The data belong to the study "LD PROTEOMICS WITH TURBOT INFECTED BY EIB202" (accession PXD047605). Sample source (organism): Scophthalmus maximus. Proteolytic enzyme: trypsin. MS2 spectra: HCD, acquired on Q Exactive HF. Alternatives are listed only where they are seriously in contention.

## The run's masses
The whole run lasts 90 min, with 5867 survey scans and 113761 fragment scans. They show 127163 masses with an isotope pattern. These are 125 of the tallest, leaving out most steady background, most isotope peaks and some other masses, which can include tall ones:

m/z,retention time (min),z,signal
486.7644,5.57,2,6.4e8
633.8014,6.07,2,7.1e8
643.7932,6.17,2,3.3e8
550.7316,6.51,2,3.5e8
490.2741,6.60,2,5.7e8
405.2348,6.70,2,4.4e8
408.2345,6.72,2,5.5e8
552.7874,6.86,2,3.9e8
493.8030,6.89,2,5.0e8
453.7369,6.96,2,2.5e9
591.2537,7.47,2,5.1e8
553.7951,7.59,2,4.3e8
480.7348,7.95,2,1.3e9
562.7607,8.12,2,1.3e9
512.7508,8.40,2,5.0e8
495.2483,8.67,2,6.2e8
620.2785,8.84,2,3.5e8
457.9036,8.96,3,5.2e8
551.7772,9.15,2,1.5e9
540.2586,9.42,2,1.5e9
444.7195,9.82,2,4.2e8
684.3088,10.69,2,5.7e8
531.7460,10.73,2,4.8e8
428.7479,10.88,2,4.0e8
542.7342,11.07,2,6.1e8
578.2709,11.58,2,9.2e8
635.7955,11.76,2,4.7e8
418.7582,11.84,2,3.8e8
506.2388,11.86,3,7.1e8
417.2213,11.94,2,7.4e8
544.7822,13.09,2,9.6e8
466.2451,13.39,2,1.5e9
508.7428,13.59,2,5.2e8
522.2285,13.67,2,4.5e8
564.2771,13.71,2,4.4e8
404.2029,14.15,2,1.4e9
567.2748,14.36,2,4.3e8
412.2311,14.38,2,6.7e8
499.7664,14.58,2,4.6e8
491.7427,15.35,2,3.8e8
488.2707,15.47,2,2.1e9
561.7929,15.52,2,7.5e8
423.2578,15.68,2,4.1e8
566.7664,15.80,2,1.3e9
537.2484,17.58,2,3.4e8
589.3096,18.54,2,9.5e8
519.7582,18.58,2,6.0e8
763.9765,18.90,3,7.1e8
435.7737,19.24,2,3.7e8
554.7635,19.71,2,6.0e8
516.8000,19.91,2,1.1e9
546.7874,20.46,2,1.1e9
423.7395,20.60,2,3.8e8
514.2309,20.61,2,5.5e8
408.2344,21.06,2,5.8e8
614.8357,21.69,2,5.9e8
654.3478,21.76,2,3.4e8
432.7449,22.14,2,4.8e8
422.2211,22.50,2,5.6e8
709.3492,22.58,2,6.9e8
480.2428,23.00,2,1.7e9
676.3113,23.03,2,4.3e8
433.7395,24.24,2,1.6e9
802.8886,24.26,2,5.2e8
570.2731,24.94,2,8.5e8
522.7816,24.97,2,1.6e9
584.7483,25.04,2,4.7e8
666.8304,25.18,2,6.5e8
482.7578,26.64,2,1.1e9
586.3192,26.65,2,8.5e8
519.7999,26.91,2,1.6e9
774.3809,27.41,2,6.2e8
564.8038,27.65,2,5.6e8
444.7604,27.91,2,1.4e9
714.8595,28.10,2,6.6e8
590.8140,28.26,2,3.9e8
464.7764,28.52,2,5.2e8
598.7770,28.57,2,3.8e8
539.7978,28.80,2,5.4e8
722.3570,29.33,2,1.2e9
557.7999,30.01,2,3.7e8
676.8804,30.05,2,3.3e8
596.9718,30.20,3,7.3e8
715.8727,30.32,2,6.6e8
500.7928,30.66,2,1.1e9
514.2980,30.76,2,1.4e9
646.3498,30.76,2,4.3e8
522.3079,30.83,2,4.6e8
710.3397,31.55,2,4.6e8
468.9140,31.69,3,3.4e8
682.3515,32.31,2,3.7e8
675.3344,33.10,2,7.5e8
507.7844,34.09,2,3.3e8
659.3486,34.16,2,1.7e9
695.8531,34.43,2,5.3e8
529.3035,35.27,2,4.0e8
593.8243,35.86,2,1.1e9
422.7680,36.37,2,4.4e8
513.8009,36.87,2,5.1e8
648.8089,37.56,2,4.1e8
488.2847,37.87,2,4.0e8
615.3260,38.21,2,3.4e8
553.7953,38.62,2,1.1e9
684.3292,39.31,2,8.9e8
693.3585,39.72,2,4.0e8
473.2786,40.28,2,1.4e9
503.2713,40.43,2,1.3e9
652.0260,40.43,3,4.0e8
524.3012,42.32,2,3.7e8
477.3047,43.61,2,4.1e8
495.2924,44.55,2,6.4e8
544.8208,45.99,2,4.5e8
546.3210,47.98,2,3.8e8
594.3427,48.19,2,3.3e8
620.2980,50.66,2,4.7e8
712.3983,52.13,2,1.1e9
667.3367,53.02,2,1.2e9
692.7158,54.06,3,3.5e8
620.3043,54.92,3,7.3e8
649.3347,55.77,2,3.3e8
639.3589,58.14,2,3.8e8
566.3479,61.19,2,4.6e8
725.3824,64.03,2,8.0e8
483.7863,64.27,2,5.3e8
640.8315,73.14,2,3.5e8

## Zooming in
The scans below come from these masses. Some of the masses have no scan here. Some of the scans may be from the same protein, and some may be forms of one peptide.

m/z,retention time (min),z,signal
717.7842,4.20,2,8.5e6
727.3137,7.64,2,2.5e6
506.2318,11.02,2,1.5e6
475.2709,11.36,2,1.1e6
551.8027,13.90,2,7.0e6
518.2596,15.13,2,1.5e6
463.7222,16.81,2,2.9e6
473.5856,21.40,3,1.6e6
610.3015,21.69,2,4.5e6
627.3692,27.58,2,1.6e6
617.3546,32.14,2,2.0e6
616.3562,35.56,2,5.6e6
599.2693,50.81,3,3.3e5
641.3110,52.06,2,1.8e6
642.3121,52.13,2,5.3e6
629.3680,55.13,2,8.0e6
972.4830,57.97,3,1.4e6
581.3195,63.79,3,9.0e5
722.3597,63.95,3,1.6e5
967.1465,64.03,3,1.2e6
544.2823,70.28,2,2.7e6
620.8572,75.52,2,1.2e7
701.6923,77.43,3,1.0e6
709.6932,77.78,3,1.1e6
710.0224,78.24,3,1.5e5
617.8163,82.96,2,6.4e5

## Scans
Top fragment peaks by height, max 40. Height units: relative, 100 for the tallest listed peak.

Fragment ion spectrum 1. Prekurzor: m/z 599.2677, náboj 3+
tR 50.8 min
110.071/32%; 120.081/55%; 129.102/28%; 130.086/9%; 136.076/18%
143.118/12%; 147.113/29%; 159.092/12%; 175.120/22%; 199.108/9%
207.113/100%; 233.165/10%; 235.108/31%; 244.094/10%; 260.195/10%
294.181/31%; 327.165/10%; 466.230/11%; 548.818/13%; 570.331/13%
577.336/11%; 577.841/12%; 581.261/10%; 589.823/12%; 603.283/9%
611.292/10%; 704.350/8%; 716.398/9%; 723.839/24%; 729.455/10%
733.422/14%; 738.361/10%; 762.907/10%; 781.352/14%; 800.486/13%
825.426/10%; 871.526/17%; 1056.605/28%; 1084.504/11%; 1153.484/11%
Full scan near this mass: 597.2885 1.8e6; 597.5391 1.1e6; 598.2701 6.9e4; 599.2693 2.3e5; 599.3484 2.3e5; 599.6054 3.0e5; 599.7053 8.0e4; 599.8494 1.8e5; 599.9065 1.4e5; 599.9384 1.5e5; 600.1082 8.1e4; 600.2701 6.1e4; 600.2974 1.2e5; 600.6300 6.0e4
Best match: FSDQGTM[Oxidation]DFSGM[Oxidation]SLIK
Estimated confidence: tentative, 55%
Could also be: -
Marked peaks: {"imm(F)": 120.08, "y1-H2O": 129.10, "y1-NH3": 130.09, "y1": 147.11, "a2": 207.11, "b2": 235.11, "y2": 260.20, "y13²⁺": 723.84, "y14²⁺": 781.35}

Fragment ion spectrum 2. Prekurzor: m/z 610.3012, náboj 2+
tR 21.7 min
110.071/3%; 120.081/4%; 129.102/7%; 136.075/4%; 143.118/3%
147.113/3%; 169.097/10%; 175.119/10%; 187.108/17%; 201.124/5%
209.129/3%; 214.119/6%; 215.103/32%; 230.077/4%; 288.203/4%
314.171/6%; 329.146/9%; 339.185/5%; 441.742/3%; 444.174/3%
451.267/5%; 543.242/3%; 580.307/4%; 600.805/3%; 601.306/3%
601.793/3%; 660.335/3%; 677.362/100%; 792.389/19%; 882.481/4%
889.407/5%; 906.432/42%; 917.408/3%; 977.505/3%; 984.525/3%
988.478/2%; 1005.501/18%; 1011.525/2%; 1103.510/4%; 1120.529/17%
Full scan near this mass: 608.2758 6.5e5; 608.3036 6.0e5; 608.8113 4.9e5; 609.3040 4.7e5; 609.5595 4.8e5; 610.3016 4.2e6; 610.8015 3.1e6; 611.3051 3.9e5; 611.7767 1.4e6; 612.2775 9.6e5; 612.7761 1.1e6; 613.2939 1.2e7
Best match: VDVNDPEYIR
Estimated confidence: firm, 99%
Could also be: -
Marked peaks: {"imm(Y)": 136.08, "y1": 175.12, "a2": 187.11, "int(VN)": 214.12, "b2": 215.10, "int(ND)": 230.08, "y2": 288.20, "b3": 314.17, "int(DVN)": 329.15, "y5²⁺": 339.19, "int(DVND)": 444.17, "y3": 451.27, "b5": 543.24, "y4": 580.31, "parent-NH3²⁺": 601.79, "y5-NH3": 660.34, "y5": 677.36, "y6": 792.39, "y7-NH3": 889.41, "y7": 906.43, "y8-NH3": 988.48, "y8": 1005.50, "y9-NH3": 1103.51, "y9": 1120.53}

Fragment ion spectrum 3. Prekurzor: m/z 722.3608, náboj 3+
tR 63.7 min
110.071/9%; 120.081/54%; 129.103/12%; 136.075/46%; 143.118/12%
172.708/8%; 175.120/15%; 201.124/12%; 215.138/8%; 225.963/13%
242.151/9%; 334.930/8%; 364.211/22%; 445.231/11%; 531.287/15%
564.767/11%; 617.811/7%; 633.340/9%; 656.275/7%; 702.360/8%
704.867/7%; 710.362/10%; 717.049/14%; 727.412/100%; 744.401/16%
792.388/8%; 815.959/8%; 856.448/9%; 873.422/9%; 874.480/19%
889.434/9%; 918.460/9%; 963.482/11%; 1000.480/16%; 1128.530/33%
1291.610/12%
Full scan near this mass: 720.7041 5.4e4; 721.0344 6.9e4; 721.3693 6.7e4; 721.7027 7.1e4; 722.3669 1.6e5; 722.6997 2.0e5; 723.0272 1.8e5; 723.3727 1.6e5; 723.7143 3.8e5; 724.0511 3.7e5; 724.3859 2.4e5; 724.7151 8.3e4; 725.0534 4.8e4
Best match: VTVN[Deamidated]GHDYLQYFPVLQDR
Estimated confidence: fair, 80%
Could also be: -
Marked peaks: {"imm(H)": 110.07, "imm(F)": 120.08, "imm(Y)": 136.08, "y1": 175.12, "b2": 201.12, "int(LQ)": 242.15, "y6²⁺": 364.21, "y4": 531.29, "b10²⁺": 564.77, "y6": 727.41, "y7": 874.48, "b9": 1000.48, "b10": 1128.53, "b11": 1291.61}

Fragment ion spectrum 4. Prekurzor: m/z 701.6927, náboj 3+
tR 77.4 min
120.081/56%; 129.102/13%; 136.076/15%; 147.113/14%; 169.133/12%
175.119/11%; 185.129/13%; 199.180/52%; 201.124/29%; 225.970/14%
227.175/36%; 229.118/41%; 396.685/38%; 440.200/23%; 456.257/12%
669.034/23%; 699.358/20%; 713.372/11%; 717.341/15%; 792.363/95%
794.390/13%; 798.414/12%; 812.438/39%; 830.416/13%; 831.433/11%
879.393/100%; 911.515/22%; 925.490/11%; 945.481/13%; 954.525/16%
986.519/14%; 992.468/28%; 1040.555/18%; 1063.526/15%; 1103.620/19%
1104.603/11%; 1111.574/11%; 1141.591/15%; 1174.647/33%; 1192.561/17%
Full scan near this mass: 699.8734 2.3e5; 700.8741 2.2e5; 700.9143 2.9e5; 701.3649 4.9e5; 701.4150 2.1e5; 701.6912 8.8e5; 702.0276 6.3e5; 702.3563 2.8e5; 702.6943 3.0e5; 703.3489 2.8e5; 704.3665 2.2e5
Best match: VEVEELLVEAISPQDYNR
Estimated confidence: firm, 99%
Could also be: -
Marked peaks: {"imm(Y)": 136.08, "y1": 175.12, "int(AI)": 185.13, "int(LL-CO)": 199.18, "a2": 201.12, "int(LL)": 227.18, "b2": 229.12, "y6²⁺": 396.69, "y7²⁺": 440.20, "b6": 699.36, "y6": 792.36, "b7": 812.44, "y7": 879.39, "b8": 911.52, "y8": 992.47, "b9": 1040.56, "y9": 1063.53, "b10": 1111.57, "y10": 1192.56}

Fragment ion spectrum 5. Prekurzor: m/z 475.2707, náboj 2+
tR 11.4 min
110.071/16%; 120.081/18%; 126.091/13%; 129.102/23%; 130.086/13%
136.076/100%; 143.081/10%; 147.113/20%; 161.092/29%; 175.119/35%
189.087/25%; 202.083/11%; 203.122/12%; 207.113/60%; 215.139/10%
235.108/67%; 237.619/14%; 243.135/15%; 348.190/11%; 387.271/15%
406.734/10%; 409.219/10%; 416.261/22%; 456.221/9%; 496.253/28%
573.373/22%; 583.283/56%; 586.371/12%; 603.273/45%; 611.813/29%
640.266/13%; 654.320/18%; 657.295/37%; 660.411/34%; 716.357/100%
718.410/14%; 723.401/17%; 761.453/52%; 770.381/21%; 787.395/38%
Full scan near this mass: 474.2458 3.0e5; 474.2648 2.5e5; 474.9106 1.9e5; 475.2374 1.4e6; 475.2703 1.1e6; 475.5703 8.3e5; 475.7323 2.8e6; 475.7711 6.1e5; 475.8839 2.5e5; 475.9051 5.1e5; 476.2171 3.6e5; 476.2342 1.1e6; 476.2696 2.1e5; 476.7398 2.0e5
Best match: TSTSSVVLR
Estimated confidence: firm, 99%
Could also be: -
Marked peaks: {"a2": 161.09, "y1": 175.12, "b2": 189.09, "y3": 387.27, "y5": 573.37, "y7": 761.45}
Probably mixed in: SNSRPDLASSSFR (3+, m/z 475.24): b2 202.08, y3 409.22, y4 496.25, y5 583.28, y6 654.32, b6 657.30, b7 770.38

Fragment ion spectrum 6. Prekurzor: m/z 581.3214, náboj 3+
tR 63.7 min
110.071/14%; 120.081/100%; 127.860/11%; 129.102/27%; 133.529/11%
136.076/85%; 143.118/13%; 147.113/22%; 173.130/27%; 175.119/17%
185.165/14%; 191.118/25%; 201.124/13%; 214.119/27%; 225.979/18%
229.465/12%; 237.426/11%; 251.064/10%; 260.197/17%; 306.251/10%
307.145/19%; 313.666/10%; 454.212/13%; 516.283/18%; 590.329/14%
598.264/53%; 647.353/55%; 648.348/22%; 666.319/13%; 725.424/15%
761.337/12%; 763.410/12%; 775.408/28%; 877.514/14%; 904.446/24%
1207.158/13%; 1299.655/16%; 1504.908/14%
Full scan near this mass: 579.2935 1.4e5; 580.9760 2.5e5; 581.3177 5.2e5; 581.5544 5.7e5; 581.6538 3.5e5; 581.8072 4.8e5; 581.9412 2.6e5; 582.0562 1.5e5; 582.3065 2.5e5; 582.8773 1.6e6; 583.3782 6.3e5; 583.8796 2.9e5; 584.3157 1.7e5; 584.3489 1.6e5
Best match: VNIIGEVIEQGSTNLR
Estimated confidence: good, 90%
Could also be: -
Marked peaks: {"y1": 175.12, "b2": 214.12, "y5": 590.33, "y6": 647.35, "b7": 725.42, "y7": 775.41, "y8": 904.45}

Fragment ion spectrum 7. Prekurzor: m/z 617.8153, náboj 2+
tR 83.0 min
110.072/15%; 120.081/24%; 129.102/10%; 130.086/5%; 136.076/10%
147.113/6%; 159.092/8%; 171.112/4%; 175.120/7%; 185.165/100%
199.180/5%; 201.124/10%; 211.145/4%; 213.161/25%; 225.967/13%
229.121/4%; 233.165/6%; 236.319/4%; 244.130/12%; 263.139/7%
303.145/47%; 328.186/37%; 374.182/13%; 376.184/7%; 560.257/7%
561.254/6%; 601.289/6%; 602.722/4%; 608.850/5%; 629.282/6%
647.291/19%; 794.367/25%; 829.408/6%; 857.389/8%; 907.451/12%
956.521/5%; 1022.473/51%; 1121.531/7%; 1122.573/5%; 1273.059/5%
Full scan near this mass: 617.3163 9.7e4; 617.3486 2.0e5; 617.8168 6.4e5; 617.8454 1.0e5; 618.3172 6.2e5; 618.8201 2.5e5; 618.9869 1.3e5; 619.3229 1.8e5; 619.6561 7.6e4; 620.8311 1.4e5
Best match: LVDLFSWAHF
Estimated confidence: firm, 99%
Could also be: -
Marked peaks: {"imm(H)": 110.07, "imm(F)": 120.08, "imm(W)": 159.09, "a2": 185.17, "b2": 213.16, "y2": 303.15, "b3": 328.19, "y3": 374.18, "int(DLF)": 376.18, "y4": 560.26, "y5-H2O": 629.28, "y5": 647.29, "y6": 794.37, "y7": 907.45, "y8": 1022.47, "y9": 1121.53}

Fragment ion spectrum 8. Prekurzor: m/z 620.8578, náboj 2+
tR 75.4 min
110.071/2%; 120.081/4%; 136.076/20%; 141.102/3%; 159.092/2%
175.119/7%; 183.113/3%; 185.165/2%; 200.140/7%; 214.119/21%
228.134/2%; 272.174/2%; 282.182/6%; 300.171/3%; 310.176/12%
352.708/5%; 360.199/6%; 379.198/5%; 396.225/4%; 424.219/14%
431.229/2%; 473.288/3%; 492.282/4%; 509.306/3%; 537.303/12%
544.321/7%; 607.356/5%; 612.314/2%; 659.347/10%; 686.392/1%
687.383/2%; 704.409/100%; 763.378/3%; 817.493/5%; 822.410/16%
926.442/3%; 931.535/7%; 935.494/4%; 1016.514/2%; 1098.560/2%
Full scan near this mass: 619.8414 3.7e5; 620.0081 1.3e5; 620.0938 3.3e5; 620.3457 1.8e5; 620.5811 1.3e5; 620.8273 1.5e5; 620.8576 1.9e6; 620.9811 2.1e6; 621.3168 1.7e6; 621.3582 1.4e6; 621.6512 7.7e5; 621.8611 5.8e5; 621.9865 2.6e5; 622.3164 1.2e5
Best match: [Gln->pyro-Glu]-QVVNIPSFVVR
Estimated confidence: firm, 99%
Could also be: -
Marked peaks: {"imm(F)": 120.08, "y1": 175.12, "a2": 183.11, "int(NI-CO)": 200.14, "int(VN)": 214.12, "int(NI)": 228.13, "a3": 282.18, "b3": 310.18, "y6²⁺": 352.71, "a4": 396.23, "b4": 424.22, "int(PSFV)": 431.23, "a5": 509.31, "b5": 537.30, "y5": 607.36, "y6-H2O": 686.39, "y6-NH3": 687.38, "y6": 704.41, "y7": 817.49, "y8": 931.54}
Probably mixed in: LWAYTQYLYDALGQR (3+, m/z 620.98): b2 300.17, y3 360.20, y5 544.32, y6 659.35, b6 763.38, y7 822.41, b7 926.44, y8 935.49, y9 1098.56

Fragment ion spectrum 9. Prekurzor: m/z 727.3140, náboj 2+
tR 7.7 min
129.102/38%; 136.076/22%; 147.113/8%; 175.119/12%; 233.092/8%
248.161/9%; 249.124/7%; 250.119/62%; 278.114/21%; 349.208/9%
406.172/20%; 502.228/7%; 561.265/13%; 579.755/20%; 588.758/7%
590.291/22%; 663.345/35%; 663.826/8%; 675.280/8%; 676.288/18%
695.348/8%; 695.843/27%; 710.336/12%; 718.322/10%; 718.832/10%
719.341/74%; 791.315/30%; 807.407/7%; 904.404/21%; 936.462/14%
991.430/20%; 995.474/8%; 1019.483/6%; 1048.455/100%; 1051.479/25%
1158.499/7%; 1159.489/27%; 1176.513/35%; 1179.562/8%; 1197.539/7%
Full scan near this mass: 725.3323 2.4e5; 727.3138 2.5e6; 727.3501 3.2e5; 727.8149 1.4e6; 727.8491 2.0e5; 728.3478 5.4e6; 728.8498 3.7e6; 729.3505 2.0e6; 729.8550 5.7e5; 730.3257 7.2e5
Best match: NYQGSLDDQEER
Estimated confidence: firm, 99%
Could also be: -
Marked peaks: {"imm(Y)": 136.08, "y1": 175.12, "a2": 250.12, "b2": 278.11, "b3": 406.17, "y4": 561.27, "y10-H2O²⁺": 579.76, "y10²⁺": 588.76, "y5": 676.29, "y6": 791.32, "y7": 904.40, "y8": 991.43, "y9": 1048.46, "y10-H2O": 1158.50, "y10-NH3": 1159.49, "y10": 1176.51}

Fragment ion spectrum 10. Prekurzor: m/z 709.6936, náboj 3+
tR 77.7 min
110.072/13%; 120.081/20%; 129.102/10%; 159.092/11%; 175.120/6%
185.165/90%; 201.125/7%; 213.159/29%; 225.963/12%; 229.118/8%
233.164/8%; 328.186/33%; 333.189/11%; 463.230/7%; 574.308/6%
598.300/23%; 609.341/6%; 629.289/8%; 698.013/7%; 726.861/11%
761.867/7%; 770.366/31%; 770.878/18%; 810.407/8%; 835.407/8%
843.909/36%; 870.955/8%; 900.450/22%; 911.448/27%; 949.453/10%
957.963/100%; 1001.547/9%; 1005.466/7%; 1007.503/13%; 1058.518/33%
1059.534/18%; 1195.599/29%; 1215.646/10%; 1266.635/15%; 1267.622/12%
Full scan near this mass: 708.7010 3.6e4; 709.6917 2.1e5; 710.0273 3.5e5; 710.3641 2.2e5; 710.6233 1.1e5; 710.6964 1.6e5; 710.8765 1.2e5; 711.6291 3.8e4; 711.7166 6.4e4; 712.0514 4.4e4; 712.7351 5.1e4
Against scan 7, this peptide measures about 892.44 Da heavier. Recurring here: scan 7's b2 and b3. Moved by the same mass: scan 7's y2 to 1195.60 (y10 here), y3 to 1266.64 (y11 here).
Best match: LVDLFSWAHFTNSYITGR
Estimated confidence: firm, 99%
Could also be: -
Marked peaks: {"imm(H)": 110.07, "imm(F)": 120.08, "imm(W)": 159.09, "y1": 175.12, "a2": 185.17, "int(DL-CO)": 201.13, "b2": 213.16, "int(DL)": 229.12, "b3": 328.19, "y3": 333.19, "y10²⁺": 598.30, "y5": 609.34, "y12²⁺": 726.86, "y13-NH3²⁺": 761.87, "y13²⁺": 770.37, "y7": 810.41, "y14-NH3²⁺": 835.41, "y14²⁺": 843.91, "y15²⁺": 900.45, "y8": 911.45, "y16-NH3²⁺": 949.45, "y16²⁺": 957.96, "y17²⁺": 1007.50, "y9": 1058.52, "y10": 1195.60, "y11": 1266.64}

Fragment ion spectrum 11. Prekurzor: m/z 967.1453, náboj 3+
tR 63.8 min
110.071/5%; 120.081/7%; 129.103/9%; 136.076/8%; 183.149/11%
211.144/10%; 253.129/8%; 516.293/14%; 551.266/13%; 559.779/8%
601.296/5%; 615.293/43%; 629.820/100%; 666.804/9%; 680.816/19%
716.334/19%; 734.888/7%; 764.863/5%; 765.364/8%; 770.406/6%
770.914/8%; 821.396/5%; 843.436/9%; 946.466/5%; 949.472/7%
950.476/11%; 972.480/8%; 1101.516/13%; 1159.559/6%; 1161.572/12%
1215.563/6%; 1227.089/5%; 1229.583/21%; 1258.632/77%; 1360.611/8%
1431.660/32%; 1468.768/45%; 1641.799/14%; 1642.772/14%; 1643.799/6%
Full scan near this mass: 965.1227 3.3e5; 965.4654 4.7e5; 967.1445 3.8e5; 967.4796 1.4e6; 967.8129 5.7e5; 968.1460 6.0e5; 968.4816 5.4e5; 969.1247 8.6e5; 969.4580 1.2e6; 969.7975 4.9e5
Best match: RPYVPTEEEQMAPLPPNPFTELSEK
Estimated confidence: good, 90%
Could also be: -
Marked peaks: {"imm(F)": 120.08, "y1-H2O": 129.10, "imm(Y)": 136.08, "int(PL-CO)": 183.15, "int(PL)": 211.14, "b4": 516.29, "b9²⁺": 551.27, "b10²⁺": 615.29, "y11²⁺": 629.82, "b11²⁺": 680.82, "b12²⁺": 716.33, "y13²⁺": 734.89, "b13²⁺": 764.86, "b13²⁺ 13C": 765.36, "y14²⁺": 770.41, "y14²⁺ 13C": 770.91, "b14²⁺": 821.40, "b7": 843.44, "y8": 950.48, "b8": 972.48, "b9": 1101.52, "y10": 1161.57, "b10": 1229.58, "y11": 1258.63, "b11": 1360.61, "b12": 1431.66, "y13": 1468.77, "b14": 1641.80}

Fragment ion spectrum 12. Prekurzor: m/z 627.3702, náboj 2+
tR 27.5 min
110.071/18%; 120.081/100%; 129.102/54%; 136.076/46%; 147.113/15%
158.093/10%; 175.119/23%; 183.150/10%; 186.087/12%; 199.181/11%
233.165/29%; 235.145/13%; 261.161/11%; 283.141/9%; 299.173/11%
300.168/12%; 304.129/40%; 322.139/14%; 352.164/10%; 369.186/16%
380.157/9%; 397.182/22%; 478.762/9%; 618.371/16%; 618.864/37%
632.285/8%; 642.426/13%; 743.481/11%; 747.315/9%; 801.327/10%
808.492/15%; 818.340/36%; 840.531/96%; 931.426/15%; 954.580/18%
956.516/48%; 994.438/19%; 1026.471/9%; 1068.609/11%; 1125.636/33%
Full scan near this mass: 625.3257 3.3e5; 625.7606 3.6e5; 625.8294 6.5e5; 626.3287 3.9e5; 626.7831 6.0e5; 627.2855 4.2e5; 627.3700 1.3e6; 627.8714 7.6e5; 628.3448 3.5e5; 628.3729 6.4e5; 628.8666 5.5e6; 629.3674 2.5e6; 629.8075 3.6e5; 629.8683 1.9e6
Best match: KGNNPTGLLALR
Estimated confidence: firm, 99%
Could also be: -
Marked peaks: {"y1-NH3": 158.09, "y1": 175.12, "b3-NH3": 283.14, "b3": 300.17, "b4-NH3": 397.18, "parent-H2O²⁺": 618.37, "parent-NH3²⁺": 618.86, "y6": 642.43, "y7": 743.48, "y8": 840.53, "y9": 954.58, "y10": 1068.61, "y11": 1125.64}

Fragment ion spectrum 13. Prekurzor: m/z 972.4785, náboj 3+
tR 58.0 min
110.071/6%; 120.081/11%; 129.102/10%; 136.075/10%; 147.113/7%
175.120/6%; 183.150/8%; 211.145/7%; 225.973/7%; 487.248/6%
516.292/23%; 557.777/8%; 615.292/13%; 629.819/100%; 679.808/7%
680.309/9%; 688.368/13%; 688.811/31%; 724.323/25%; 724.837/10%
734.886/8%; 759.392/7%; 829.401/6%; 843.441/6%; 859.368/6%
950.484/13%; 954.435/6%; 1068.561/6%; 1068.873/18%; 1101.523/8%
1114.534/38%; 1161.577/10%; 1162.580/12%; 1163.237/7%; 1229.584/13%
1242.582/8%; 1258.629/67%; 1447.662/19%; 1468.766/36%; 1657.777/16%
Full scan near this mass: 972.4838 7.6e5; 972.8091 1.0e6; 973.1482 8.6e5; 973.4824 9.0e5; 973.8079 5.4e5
Relative to scan 11, this peptide measures about 16.00 Da heavier. Recurring here: scan 11's b10, b10²⁺, y8, y10, y11, y11²⁺, y13 and y13²⁺. Moved by the same mass, divided by the ion's charge: scan 11's b11²⁺ to 688.81, b12 to 1447.66, b12²⁺ to 724.32, b14 to 1657.78, b14²⁺ to 829.40.
Best match: RPYVPTEEEQM[Oxidation]APLPPNPFTELSEK
Estimated confidence: good, 90%
Could also be: -
Marked peaks: {"imm(F)": 120.08, "y1-H2O": 129.10, "imm(Y)": 136.08, "y1": 147.11, "int(PL-CO)": 183.15, "int(PL)": 211.15, "b4": 516.29, "b10²⁺": 615.29, "y11²⁺": 629.82, "b11-H2O²⁺": 679.81, "b11-H2O²⁺ 13C": 680.31, "b11²⁺": 688.81, "b12²⁺": 724.32, "y13²⁺": 734.89, "b14²⁺": 829.40, "b7": 843.44, "y8": 950.48, "b9": 1101.52, "y10": 1161.58, "y10 13C": 1162.58, "b10": 1229.58, "y11": 1258.63, "b12": 1447.66, "y13": 1468.77, "b14": 1657.78}

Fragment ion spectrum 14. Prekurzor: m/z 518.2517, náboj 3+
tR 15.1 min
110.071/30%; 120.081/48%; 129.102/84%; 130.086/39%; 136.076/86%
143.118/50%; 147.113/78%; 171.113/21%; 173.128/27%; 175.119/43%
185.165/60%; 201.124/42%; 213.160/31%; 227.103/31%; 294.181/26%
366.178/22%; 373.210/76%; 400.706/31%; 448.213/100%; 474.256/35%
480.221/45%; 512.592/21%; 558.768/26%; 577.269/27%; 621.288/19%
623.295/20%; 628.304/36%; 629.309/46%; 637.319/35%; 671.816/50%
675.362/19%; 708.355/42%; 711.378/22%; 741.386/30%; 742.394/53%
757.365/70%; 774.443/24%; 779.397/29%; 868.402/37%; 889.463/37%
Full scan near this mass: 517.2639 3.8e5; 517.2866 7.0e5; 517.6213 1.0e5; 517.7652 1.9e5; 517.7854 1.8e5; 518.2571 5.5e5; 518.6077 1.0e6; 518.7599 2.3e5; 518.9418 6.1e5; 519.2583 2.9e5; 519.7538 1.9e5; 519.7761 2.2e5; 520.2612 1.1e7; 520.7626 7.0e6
Best match: no peptide assigned

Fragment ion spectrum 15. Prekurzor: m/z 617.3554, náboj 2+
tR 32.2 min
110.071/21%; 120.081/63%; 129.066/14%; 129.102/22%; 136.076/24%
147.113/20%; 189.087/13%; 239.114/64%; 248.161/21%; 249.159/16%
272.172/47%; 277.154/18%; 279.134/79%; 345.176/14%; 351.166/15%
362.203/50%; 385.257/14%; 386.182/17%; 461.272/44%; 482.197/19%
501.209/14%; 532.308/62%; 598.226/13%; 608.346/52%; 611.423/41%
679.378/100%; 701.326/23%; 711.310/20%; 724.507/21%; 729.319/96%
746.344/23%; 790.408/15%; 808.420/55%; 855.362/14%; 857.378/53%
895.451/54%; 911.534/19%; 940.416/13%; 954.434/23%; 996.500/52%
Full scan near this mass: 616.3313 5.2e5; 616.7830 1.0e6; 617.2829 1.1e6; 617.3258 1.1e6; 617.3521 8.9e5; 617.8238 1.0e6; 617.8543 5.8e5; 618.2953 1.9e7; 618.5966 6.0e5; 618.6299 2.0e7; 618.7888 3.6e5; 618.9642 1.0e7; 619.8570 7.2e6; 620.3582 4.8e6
Best match: EQDHILIIPR
Estimated confidence: good, 90%
Could also be: -
Marked peaks: {"imm(H)": 110.07, "y2": 272.17, "y3": 385.26, "parent-H2O²⁺": 608.35, "y5": 611.42, "y6": 724.51}
Probably mixed in: THFDDLQTSEFAVNTK (3+, m/z 618.29): y1 147.11, b2 239.11, y2 248.16, y3 362.20, b3 386.18, y4 461.27, b4 501.21, y5 532.31, y6 679.38, b6 729.32, y7 808.42, b7 857.38, y8 895.45, y9 996.50

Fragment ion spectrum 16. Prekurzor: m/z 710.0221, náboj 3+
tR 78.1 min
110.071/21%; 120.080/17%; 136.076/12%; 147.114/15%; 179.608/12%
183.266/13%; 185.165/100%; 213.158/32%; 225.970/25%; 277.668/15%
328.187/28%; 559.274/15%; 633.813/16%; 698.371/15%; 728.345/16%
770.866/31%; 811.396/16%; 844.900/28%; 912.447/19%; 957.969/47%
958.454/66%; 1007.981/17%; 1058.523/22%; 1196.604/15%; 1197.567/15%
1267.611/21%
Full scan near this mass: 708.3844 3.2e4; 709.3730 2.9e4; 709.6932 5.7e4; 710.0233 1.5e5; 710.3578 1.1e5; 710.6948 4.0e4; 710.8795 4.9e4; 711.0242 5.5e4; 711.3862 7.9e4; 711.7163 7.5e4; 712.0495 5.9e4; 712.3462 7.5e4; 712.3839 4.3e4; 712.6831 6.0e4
Against scan 10, this peptide measures about 0.99 Da heavier. Recurring here: scan 10's b2 and b3. Shifted by that mass, divided by the ion's charge: scan 10's y7 to 811.40, y8 to 912.45, y11 to 1267.61, y13²⁺ to 770.87, y16²⁺ to 958.45.
Best match: LVDLFSWAHFTN[Deamidated]SYITGR
Estimated confidence: fair, 75%
Could also be: -
Marked peaks: {"imm(H)": 110.07, "imm(F)": 120.08, "imm(Y)": 136.08, "a2": 185.17, "b2": 213.16, "b3": 328.19, "y13²⁺": 770.87, "y7": 811.40, "y8": 912.45, "y16²⁺": 958.45, "y17²⁺": 1007.98, "y11": 1267.61}

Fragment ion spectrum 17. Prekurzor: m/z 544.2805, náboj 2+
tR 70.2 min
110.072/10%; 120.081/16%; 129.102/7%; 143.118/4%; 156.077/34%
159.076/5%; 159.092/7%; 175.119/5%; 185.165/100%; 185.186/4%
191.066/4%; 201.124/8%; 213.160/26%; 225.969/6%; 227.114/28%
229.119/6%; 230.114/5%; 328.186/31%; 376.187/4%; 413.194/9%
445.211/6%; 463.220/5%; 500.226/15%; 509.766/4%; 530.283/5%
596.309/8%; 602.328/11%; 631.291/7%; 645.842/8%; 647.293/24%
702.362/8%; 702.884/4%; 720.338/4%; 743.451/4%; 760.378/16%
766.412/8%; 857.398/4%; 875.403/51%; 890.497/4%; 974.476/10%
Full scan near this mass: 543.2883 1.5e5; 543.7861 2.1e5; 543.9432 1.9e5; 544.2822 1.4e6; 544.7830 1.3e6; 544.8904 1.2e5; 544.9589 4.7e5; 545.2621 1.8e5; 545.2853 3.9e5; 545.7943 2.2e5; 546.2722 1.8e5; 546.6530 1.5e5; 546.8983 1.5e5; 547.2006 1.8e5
Compared with scan 7, the neutral mass is about 147.07 Da lighter. Recurring here: that scan's b2 and b3. Shifted by that mass: that scan's y2 to 156.08 (y1 here), y3 to 227.11 (y2 here), y4 to 413.19 (y3 here), y5 to 500.23 (y4 here), y6 to 647.29 (y5 here).
Best match: LVDLFSWAH
Estimated confidence: firm, 99%
Could also be: -
Marked peaks: {"imm(H)": 110.07, "imm(F)": 120.08, "y1": 156.08, "imm(W)": 159.09, "a2": 185.17, "int(DL-CO)": 201.12, "b2": 213.16, "y2": 227.11, "int(DL)": 229.12, "b3": 328.19, "int(DLF)": 376.19, "y3": 413.19, "int(DLFS)": 463.22, "y4": 500.23, "y5": 647.29, "y6": 760.38, "y7-H2O": 857.40, "y7": 875.40, "y8": 974.48}

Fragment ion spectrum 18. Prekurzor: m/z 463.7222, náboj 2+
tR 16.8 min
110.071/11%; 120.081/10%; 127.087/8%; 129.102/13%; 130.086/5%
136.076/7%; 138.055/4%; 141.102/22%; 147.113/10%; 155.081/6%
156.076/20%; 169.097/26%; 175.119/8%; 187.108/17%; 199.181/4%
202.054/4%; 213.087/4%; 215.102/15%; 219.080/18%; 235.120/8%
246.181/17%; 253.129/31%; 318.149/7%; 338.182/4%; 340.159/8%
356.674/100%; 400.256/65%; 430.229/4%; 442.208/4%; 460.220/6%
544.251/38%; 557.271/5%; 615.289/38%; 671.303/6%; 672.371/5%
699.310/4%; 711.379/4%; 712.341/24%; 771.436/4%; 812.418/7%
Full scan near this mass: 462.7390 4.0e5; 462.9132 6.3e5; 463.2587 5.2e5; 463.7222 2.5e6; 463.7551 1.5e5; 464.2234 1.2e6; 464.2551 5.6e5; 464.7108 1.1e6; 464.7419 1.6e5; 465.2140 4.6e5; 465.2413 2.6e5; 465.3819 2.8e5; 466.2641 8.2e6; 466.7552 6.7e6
Best match: VDPAGFSPH
Estimated confidence: firm, 99%
Could also be: -
Marked peaks: {"imm(H)": 110.07, "imm(F)": 120.08, "int(PA-CO)": 141.10, "y1": 156.08, "int(PA)": 169.10, "a2": 187.11, "int(DP)": 213.09, "b2": 215.10, "y2-H2O": 235.12, "y2": 253.13, "y3": 340.16, "y7²⁺": 356.67, "int(PAGFS)": 460.22, "y5": 544.25, "int(PAGFSP)": 557.27, "y6": 615.29, "y7": 712.34}

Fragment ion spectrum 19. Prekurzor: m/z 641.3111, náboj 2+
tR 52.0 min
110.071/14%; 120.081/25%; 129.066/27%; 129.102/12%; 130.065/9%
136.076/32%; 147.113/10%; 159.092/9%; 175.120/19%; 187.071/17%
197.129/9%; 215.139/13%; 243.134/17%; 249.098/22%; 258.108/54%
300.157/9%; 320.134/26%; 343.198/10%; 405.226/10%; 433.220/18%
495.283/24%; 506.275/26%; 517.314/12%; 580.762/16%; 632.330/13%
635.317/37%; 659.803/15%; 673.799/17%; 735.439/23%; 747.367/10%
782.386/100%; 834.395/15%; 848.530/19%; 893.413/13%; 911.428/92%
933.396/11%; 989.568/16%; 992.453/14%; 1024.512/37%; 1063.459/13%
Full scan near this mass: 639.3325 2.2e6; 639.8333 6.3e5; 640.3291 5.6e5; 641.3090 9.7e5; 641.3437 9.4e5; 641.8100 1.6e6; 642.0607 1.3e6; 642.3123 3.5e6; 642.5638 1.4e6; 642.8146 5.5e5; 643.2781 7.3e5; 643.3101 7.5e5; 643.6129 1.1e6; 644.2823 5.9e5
Best match: AGELEFESLMR
Estimated confidence: firm, 99%
Could also be: -
Marked peaks: {"imm(F)": 120.08, "b2": 129.07, "y1": 175.12, "int(GE)": 187.07, "int(EL-CO)": 215.14, "int(EL)": 243.13, "b3": 258.11, "int(GEL)": 300.16, "y4": 506.28, "y5": 635.32, "y6": 782.39, "y7-H2O": 893.41, "y7": 911.43, "y8": 1024.51}

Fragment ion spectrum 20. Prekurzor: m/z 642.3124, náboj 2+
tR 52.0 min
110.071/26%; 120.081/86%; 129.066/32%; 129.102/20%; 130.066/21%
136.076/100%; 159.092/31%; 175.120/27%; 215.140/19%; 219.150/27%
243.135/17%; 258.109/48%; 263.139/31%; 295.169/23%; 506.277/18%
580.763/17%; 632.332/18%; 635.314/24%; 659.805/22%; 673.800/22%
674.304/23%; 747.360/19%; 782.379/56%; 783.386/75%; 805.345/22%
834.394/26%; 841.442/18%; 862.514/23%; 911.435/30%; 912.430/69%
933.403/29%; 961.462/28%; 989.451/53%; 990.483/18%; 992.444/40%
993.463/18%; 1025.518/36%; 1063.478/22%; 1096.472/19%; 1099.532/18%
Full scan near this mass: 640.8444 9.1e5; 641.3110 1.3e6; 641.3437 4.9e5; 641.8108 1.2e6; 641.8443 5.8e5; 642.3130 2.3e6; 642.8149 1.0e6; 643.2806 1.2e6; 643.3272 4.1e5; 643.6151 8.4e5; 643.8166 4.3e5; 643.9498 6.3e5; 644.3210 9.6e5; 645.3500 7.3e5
Best match: AGELEFESLMR isolated at M+2
Estimated confidence: firm, 99%
Could also be: -
Marked peaks: {"imm(F)": 120.08, "b2": 129.07, "y1": 175.12, "b3": 258.11, "y4": 506.28, "y5": 635.31, "y6": 782.38, "y6 13C": 783.39, "y7": 911.44, "y7 13C": 912.43}

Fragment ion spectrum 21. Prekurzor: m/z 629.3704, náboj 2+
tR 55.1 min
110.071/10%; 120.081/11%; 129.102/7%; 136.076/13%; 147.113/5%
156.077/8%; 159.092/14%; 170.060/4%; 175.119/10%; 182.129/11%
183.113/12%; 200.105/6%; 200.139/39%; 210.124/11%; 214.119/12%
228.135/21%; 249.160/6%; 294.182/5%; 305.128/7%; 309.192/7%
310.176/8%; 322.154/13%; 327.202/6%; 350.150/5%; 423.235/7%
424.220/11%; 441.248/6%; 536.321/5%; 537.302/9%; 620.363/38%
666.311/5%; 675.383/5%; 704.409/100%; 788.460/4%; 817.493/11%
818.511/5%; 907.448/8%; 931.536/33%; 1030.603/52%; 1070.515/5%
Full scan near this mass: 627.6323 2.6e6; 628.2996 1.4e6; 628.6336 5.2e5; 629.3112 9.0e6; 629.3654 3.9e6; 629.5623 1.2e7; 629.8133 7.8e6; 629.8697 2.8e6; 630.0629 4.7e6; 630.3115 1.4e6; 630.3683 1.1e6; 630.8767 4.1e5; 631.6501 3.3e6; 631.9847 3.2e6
Against scan 8, the neutral mass is about 17.03 Da heavier. Recurring here: scan 8's y1, y6, y7 and y8. Moved by the same mass: scan 8's b3 to 327.20, b4 to 441.25.
Best match: QVVNIPSFVVR
Estimated confidence: firm, 99%
Could also be: -
Marked peaks: {"imm(F)": 120.08, "y1": 175.12, "a2": 200.14, "b2-H2O": 210.12, "int(VN)": 214.12, "b2": 228.14, "b3-H2O": 309.19, "b3-NH3": 310.18, "b3": 327.20, "b4-H2O": 423.24, "b4-NH3": 424.22, "b4": 441.25, "b5-H2O": 536.32, "b5-NH3": 537.30, "parent-H2O²⁺": 620.36, "y6": 704.41, "y7": 817.49, "y8": 931.54, "y9": 1030.60}

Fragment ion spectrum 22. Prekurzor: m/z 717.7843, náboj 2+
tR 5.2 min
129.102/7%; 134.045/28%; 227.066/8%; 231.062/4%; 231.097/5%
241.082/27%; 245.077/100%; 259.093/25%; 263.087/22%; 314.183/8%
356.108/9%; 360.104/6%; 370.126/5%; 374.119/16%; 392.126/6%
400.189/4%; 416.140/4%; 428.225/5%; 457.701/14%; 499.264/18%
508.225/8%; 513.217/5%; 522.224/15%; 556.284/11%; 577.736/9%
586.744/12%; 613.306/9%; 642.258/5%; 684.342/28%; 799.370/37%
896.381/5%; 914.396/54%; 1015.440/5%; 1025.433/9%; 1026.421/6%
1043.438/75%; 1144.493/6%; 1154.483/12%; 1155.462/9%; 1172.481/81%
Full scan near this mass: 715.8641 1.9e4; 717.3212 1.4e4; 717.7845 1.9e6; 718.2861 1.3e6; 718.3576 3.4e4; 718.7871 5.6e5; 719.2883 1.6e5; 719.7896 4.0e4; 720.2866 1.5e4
Best match: KGQGGAGGADDEEED
Estimated confidence: firm, 99%
Could also be: -
Marked peaks: {"y1": 134.05, "int(DD)": 231.06, "int(EE-CO)": 231.10, "int(EE-H2O)": 241.08, "y2-H2O": 245.08, "int(EE)": 259.09, "y2": 263.09, "b3": 314.18, "int(DDE)": 360.10, "y3-H2O": 374.12, "y3": 392.13, "b10²⁺": 400.19, "b5": 428.23, "b11²⁺": 457.70, "b6": 499.26, "b12-H2O²⁺": 513.22, "b12²⁺": 522.22, "b7": 556.28, "b13-H2O²⁺": 577.74, "b13²⁺": 586.74, "b8": 613.31, "b14-H2O²⁺": 642.26, "b9": 684.34, "b10": 799.37, "b11-H2O": 896.38, "b11": 914.40, "a12": 1015.44, "b12-H2O": 1025.43, "b12-NH3": 1026.42, "b12": 1043.44, "a13": 1144.49, "b13-NH3": 1155.46, "b13": 1172.48}

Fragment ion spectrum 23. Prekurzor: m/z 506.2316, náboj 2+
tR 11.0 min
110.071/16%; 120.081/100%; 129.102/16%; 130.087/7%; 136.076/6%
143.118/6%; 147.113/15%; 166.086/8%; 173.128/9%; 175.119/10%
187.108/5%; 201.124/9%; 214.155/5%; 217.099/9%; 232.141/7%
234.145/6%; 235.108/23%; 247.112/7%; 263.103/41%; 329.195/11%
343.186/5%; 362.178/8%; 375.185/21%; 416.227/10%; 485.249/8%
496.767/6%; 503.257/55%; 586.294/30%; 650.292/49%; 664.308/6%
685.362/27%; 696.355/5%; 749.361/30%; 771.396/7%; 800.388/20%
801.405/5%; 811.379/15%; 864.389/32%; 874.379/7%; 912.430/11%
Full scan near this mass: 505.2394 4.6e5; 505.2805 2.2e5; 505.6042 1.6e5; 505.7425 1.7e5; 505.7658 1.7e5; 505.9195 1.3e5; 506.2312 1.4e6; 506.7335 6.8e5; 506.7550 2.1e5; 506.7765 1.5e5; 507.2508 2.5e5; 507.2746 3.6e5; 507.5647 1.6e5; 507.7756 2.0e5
Best match: FDVM[Oxidation]SSGPR
Estimated confidence: firm, 99%
Could also be: -
Marked peaks: {"imm(F)": 120.08, "y1": 175.12, "a2": 235.11, "int(VM[Oxidation])": 247.11, "b2": 263.10, "y3": 329.20, "y7-CH4SO²⁺": 343.19, "y7²⁺": 375.19, "y4": 416.23, "y5-H2O": 485.25, "y5": 503.26, "y6-CH4SO": 586.29, "y6": 650.29, "y7-CH4SO": 685.36, "y7": 749.36, "y8-CH4SO": 800.39, "y8": 864.39}

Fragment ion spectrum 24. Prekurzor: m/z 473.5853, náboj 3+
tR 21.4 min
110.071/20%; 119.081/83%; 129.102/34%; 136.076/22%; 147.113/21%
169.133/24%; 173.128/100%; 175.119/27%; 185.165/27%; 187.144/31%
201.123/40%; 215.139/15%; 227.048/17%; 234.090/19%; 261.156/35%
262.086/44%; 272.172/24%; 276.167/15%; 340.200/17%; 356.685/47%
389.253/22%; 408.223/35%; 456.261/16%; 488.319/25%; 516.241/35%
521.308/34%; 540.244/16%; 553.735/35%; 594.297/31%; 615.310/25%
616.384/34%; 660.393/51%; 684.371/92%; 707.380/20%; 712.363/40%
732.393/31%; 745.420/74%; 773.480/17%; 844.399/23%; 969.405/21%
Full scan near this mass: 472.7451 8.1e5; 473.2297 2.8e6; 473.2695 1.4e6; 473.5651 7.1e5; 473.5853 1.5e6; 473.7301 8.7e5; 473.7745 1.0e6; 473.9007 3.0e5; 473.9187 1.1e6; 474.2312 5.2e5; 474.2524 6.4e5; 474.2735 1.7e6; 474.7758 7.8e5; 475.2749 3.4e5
Best match: SQHLAGIPVDEPR
Estimated confidence: firm, 99%
Could also be: -
Marked peaks: {"imm(H)": 110.07, "y1": 175.12, "y2": 272.17, "y6²⁺": 356.69, "y4": 516.24, "b6": 594.30, "y5": 615.31, "b7": 707.38, "y6": 712.36}
Probably mixed in: TC[Carbamidomethyl]YLFNK (2+, m/z 473.23): y1 147.11, y2 261.16, b2 262.09, y3 408.22, y4 521.31, y5 684.37, y6 844.40

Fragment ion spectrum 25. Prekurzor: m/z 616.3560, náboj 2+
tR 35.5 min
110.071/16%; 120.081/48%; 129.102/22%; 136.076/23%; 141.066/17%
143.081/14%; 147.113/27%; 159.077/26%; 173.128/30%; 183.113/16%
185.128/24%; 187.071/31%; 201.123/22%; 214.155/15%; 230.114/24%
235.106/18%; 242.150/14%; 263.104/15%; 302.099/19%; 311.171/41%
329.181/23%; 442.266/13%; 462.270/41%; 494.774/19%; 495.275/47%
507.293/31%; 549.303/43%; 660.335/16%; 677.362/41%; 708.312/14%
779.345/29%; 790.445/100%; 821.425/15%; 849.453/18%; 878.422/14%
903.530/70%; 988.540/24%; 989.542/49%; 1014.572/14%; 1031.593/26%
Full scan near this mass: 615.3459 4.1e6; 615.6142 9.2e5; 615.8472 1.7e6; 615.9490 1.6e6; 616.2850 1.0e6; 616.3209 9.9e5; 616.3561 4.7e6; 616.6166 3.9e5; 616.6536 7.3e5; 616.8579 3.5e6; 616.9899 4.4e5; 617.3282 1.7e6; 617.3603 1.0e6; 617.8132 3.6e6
Best match: VTQILQSPAFK
Estimated confidence: firm, 99%
Could also be: -
Marked peaks: {"imm(F)": 120.08, "y1-H2O": 129.10, "y1": 147.11, "a2": 173.13, "b2-H2O": 183.11, "b2": 201.12, "int(QI-CO)": 214.16, "int(TQ)": 230.11, "int(QI)": 242.15, "b3-H2O": 311.17, "b3": 329.18, "b4": 442.27, "y4": 462.27, "y9-H2O²⁺": 507.29, "y5": 549.30, "y6-NH3": 660.34, "y6": 677.36, "y7": 790.45, "y8": 903.53, "y9": 1031.59}
Probably mixed in: GEDFVFGSQVAYTC[Carbamidomethyl]HK (3+, m/z 615.61): b2 187.07, b3 302.10, y5 708.31, y6 779.35, y7 878.42

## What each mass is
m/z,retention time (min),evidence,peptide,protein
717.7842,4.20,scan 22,KGQGGAGGADDEEED,rps9
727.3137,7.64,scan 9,NYQGSLDDQEER,ADD3
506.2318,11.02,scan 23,FDVM[Oxidation]SSGPR,ADD3
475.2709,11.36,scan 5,TSTSSVVLR,Putative SLAIN motif-containing protein 1-like (A0A2U9AWC3)
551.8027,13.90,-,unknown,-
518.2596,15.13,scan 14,unknown,-
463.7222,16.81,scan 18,VDPAGFSPH,ADD3
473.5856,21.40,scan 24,SQHLAGIPVDEPR,ADD3
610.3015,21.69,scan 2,VDVNDPEYIR,ADD3
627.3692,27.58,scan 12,KGNNPTGLLALR,ADD3
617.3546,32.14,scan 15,EQDHILIIPR,ADD3
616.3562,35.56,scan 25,VTQILQSPAFK,ADD3
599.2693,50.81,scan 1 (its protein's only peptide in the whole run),FSDQGTM[Oxidation]DFSGM[Oxidation]SLIK (uncertain),"RILP-like protein 1 (A0A6A4TNX4), if the peptide is right (rests on one peptide)"
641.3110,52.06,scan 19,AGELEFESLMR,ADD3
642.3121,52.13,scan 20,AGELEFESLMR isolated at M+2,ADD3
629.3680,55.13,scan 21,QVVNIPSFVVR,rps9
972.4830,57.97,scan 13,RPYVPTEEEQM[Oxidation]APLPPNPFTELSEK,ADD3
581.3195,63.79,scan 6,VNIIGEVIEQGSTNLR,ADD3
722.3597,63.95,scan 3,VTVN[Deamidated]GHDYLQYFPVLQDR (uncertain),"Putative SLAIN motif-containing protein 1-like (A0A2U9AWC3), if the peptide is right"
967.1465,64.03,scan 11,RPYVPTEEEQMAPLPPNPFTELSEK,ADD3
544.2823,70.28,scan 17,LVDLFSWAH,ADD3
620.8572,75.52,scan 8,[Gln->pyro-Glu]-QVVNIPSFVVR,rps9
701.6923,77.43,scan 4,VEVEELLVEAISPQDYNR,Putative SLAIN motif-containing protein 1-like (A0A2U9AWC3)
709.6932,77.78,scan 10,LVDLFSWAHFTNSYITGR,ADD3
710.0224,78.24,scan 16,LVDLFSWAHFTN[Deamidated]SYITGR (uncertain),"ADD3, if the peptide is right"
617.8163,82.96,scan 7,LVDLFSWAHF,ADD3

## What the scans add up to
- Scans 2, 6, 7, 9, 10, 11, 12, 13, 15, 17, 18, 19, 20, 23, 24 and 25: 14 peptides of Adducin 3 (ADD3, A0A8D3DB47). These scans cover residues 28-37, 58-68, 81-92, 147-164, 168-177, 192-216, 264-275, 366-376 and 509-555 of its 686 residues. Scan 16 may belong here too.
- Scans 4 and 5: 2 peptides of Putative SLAIN motif-containing protein 1-like (SMAX5B_021295, A0A2U9AWC3). These scans cover residues 192-209 and 267-275 of its 867 residues. Scan 3 may belong here too.
- Scans 8, 21 and 22: 2 peptides of Small ribosomal subunit protein uS4 (rps9, A0A2U9AXU1). These scans cover residues 140-150 and 180-194 of its 194 residues.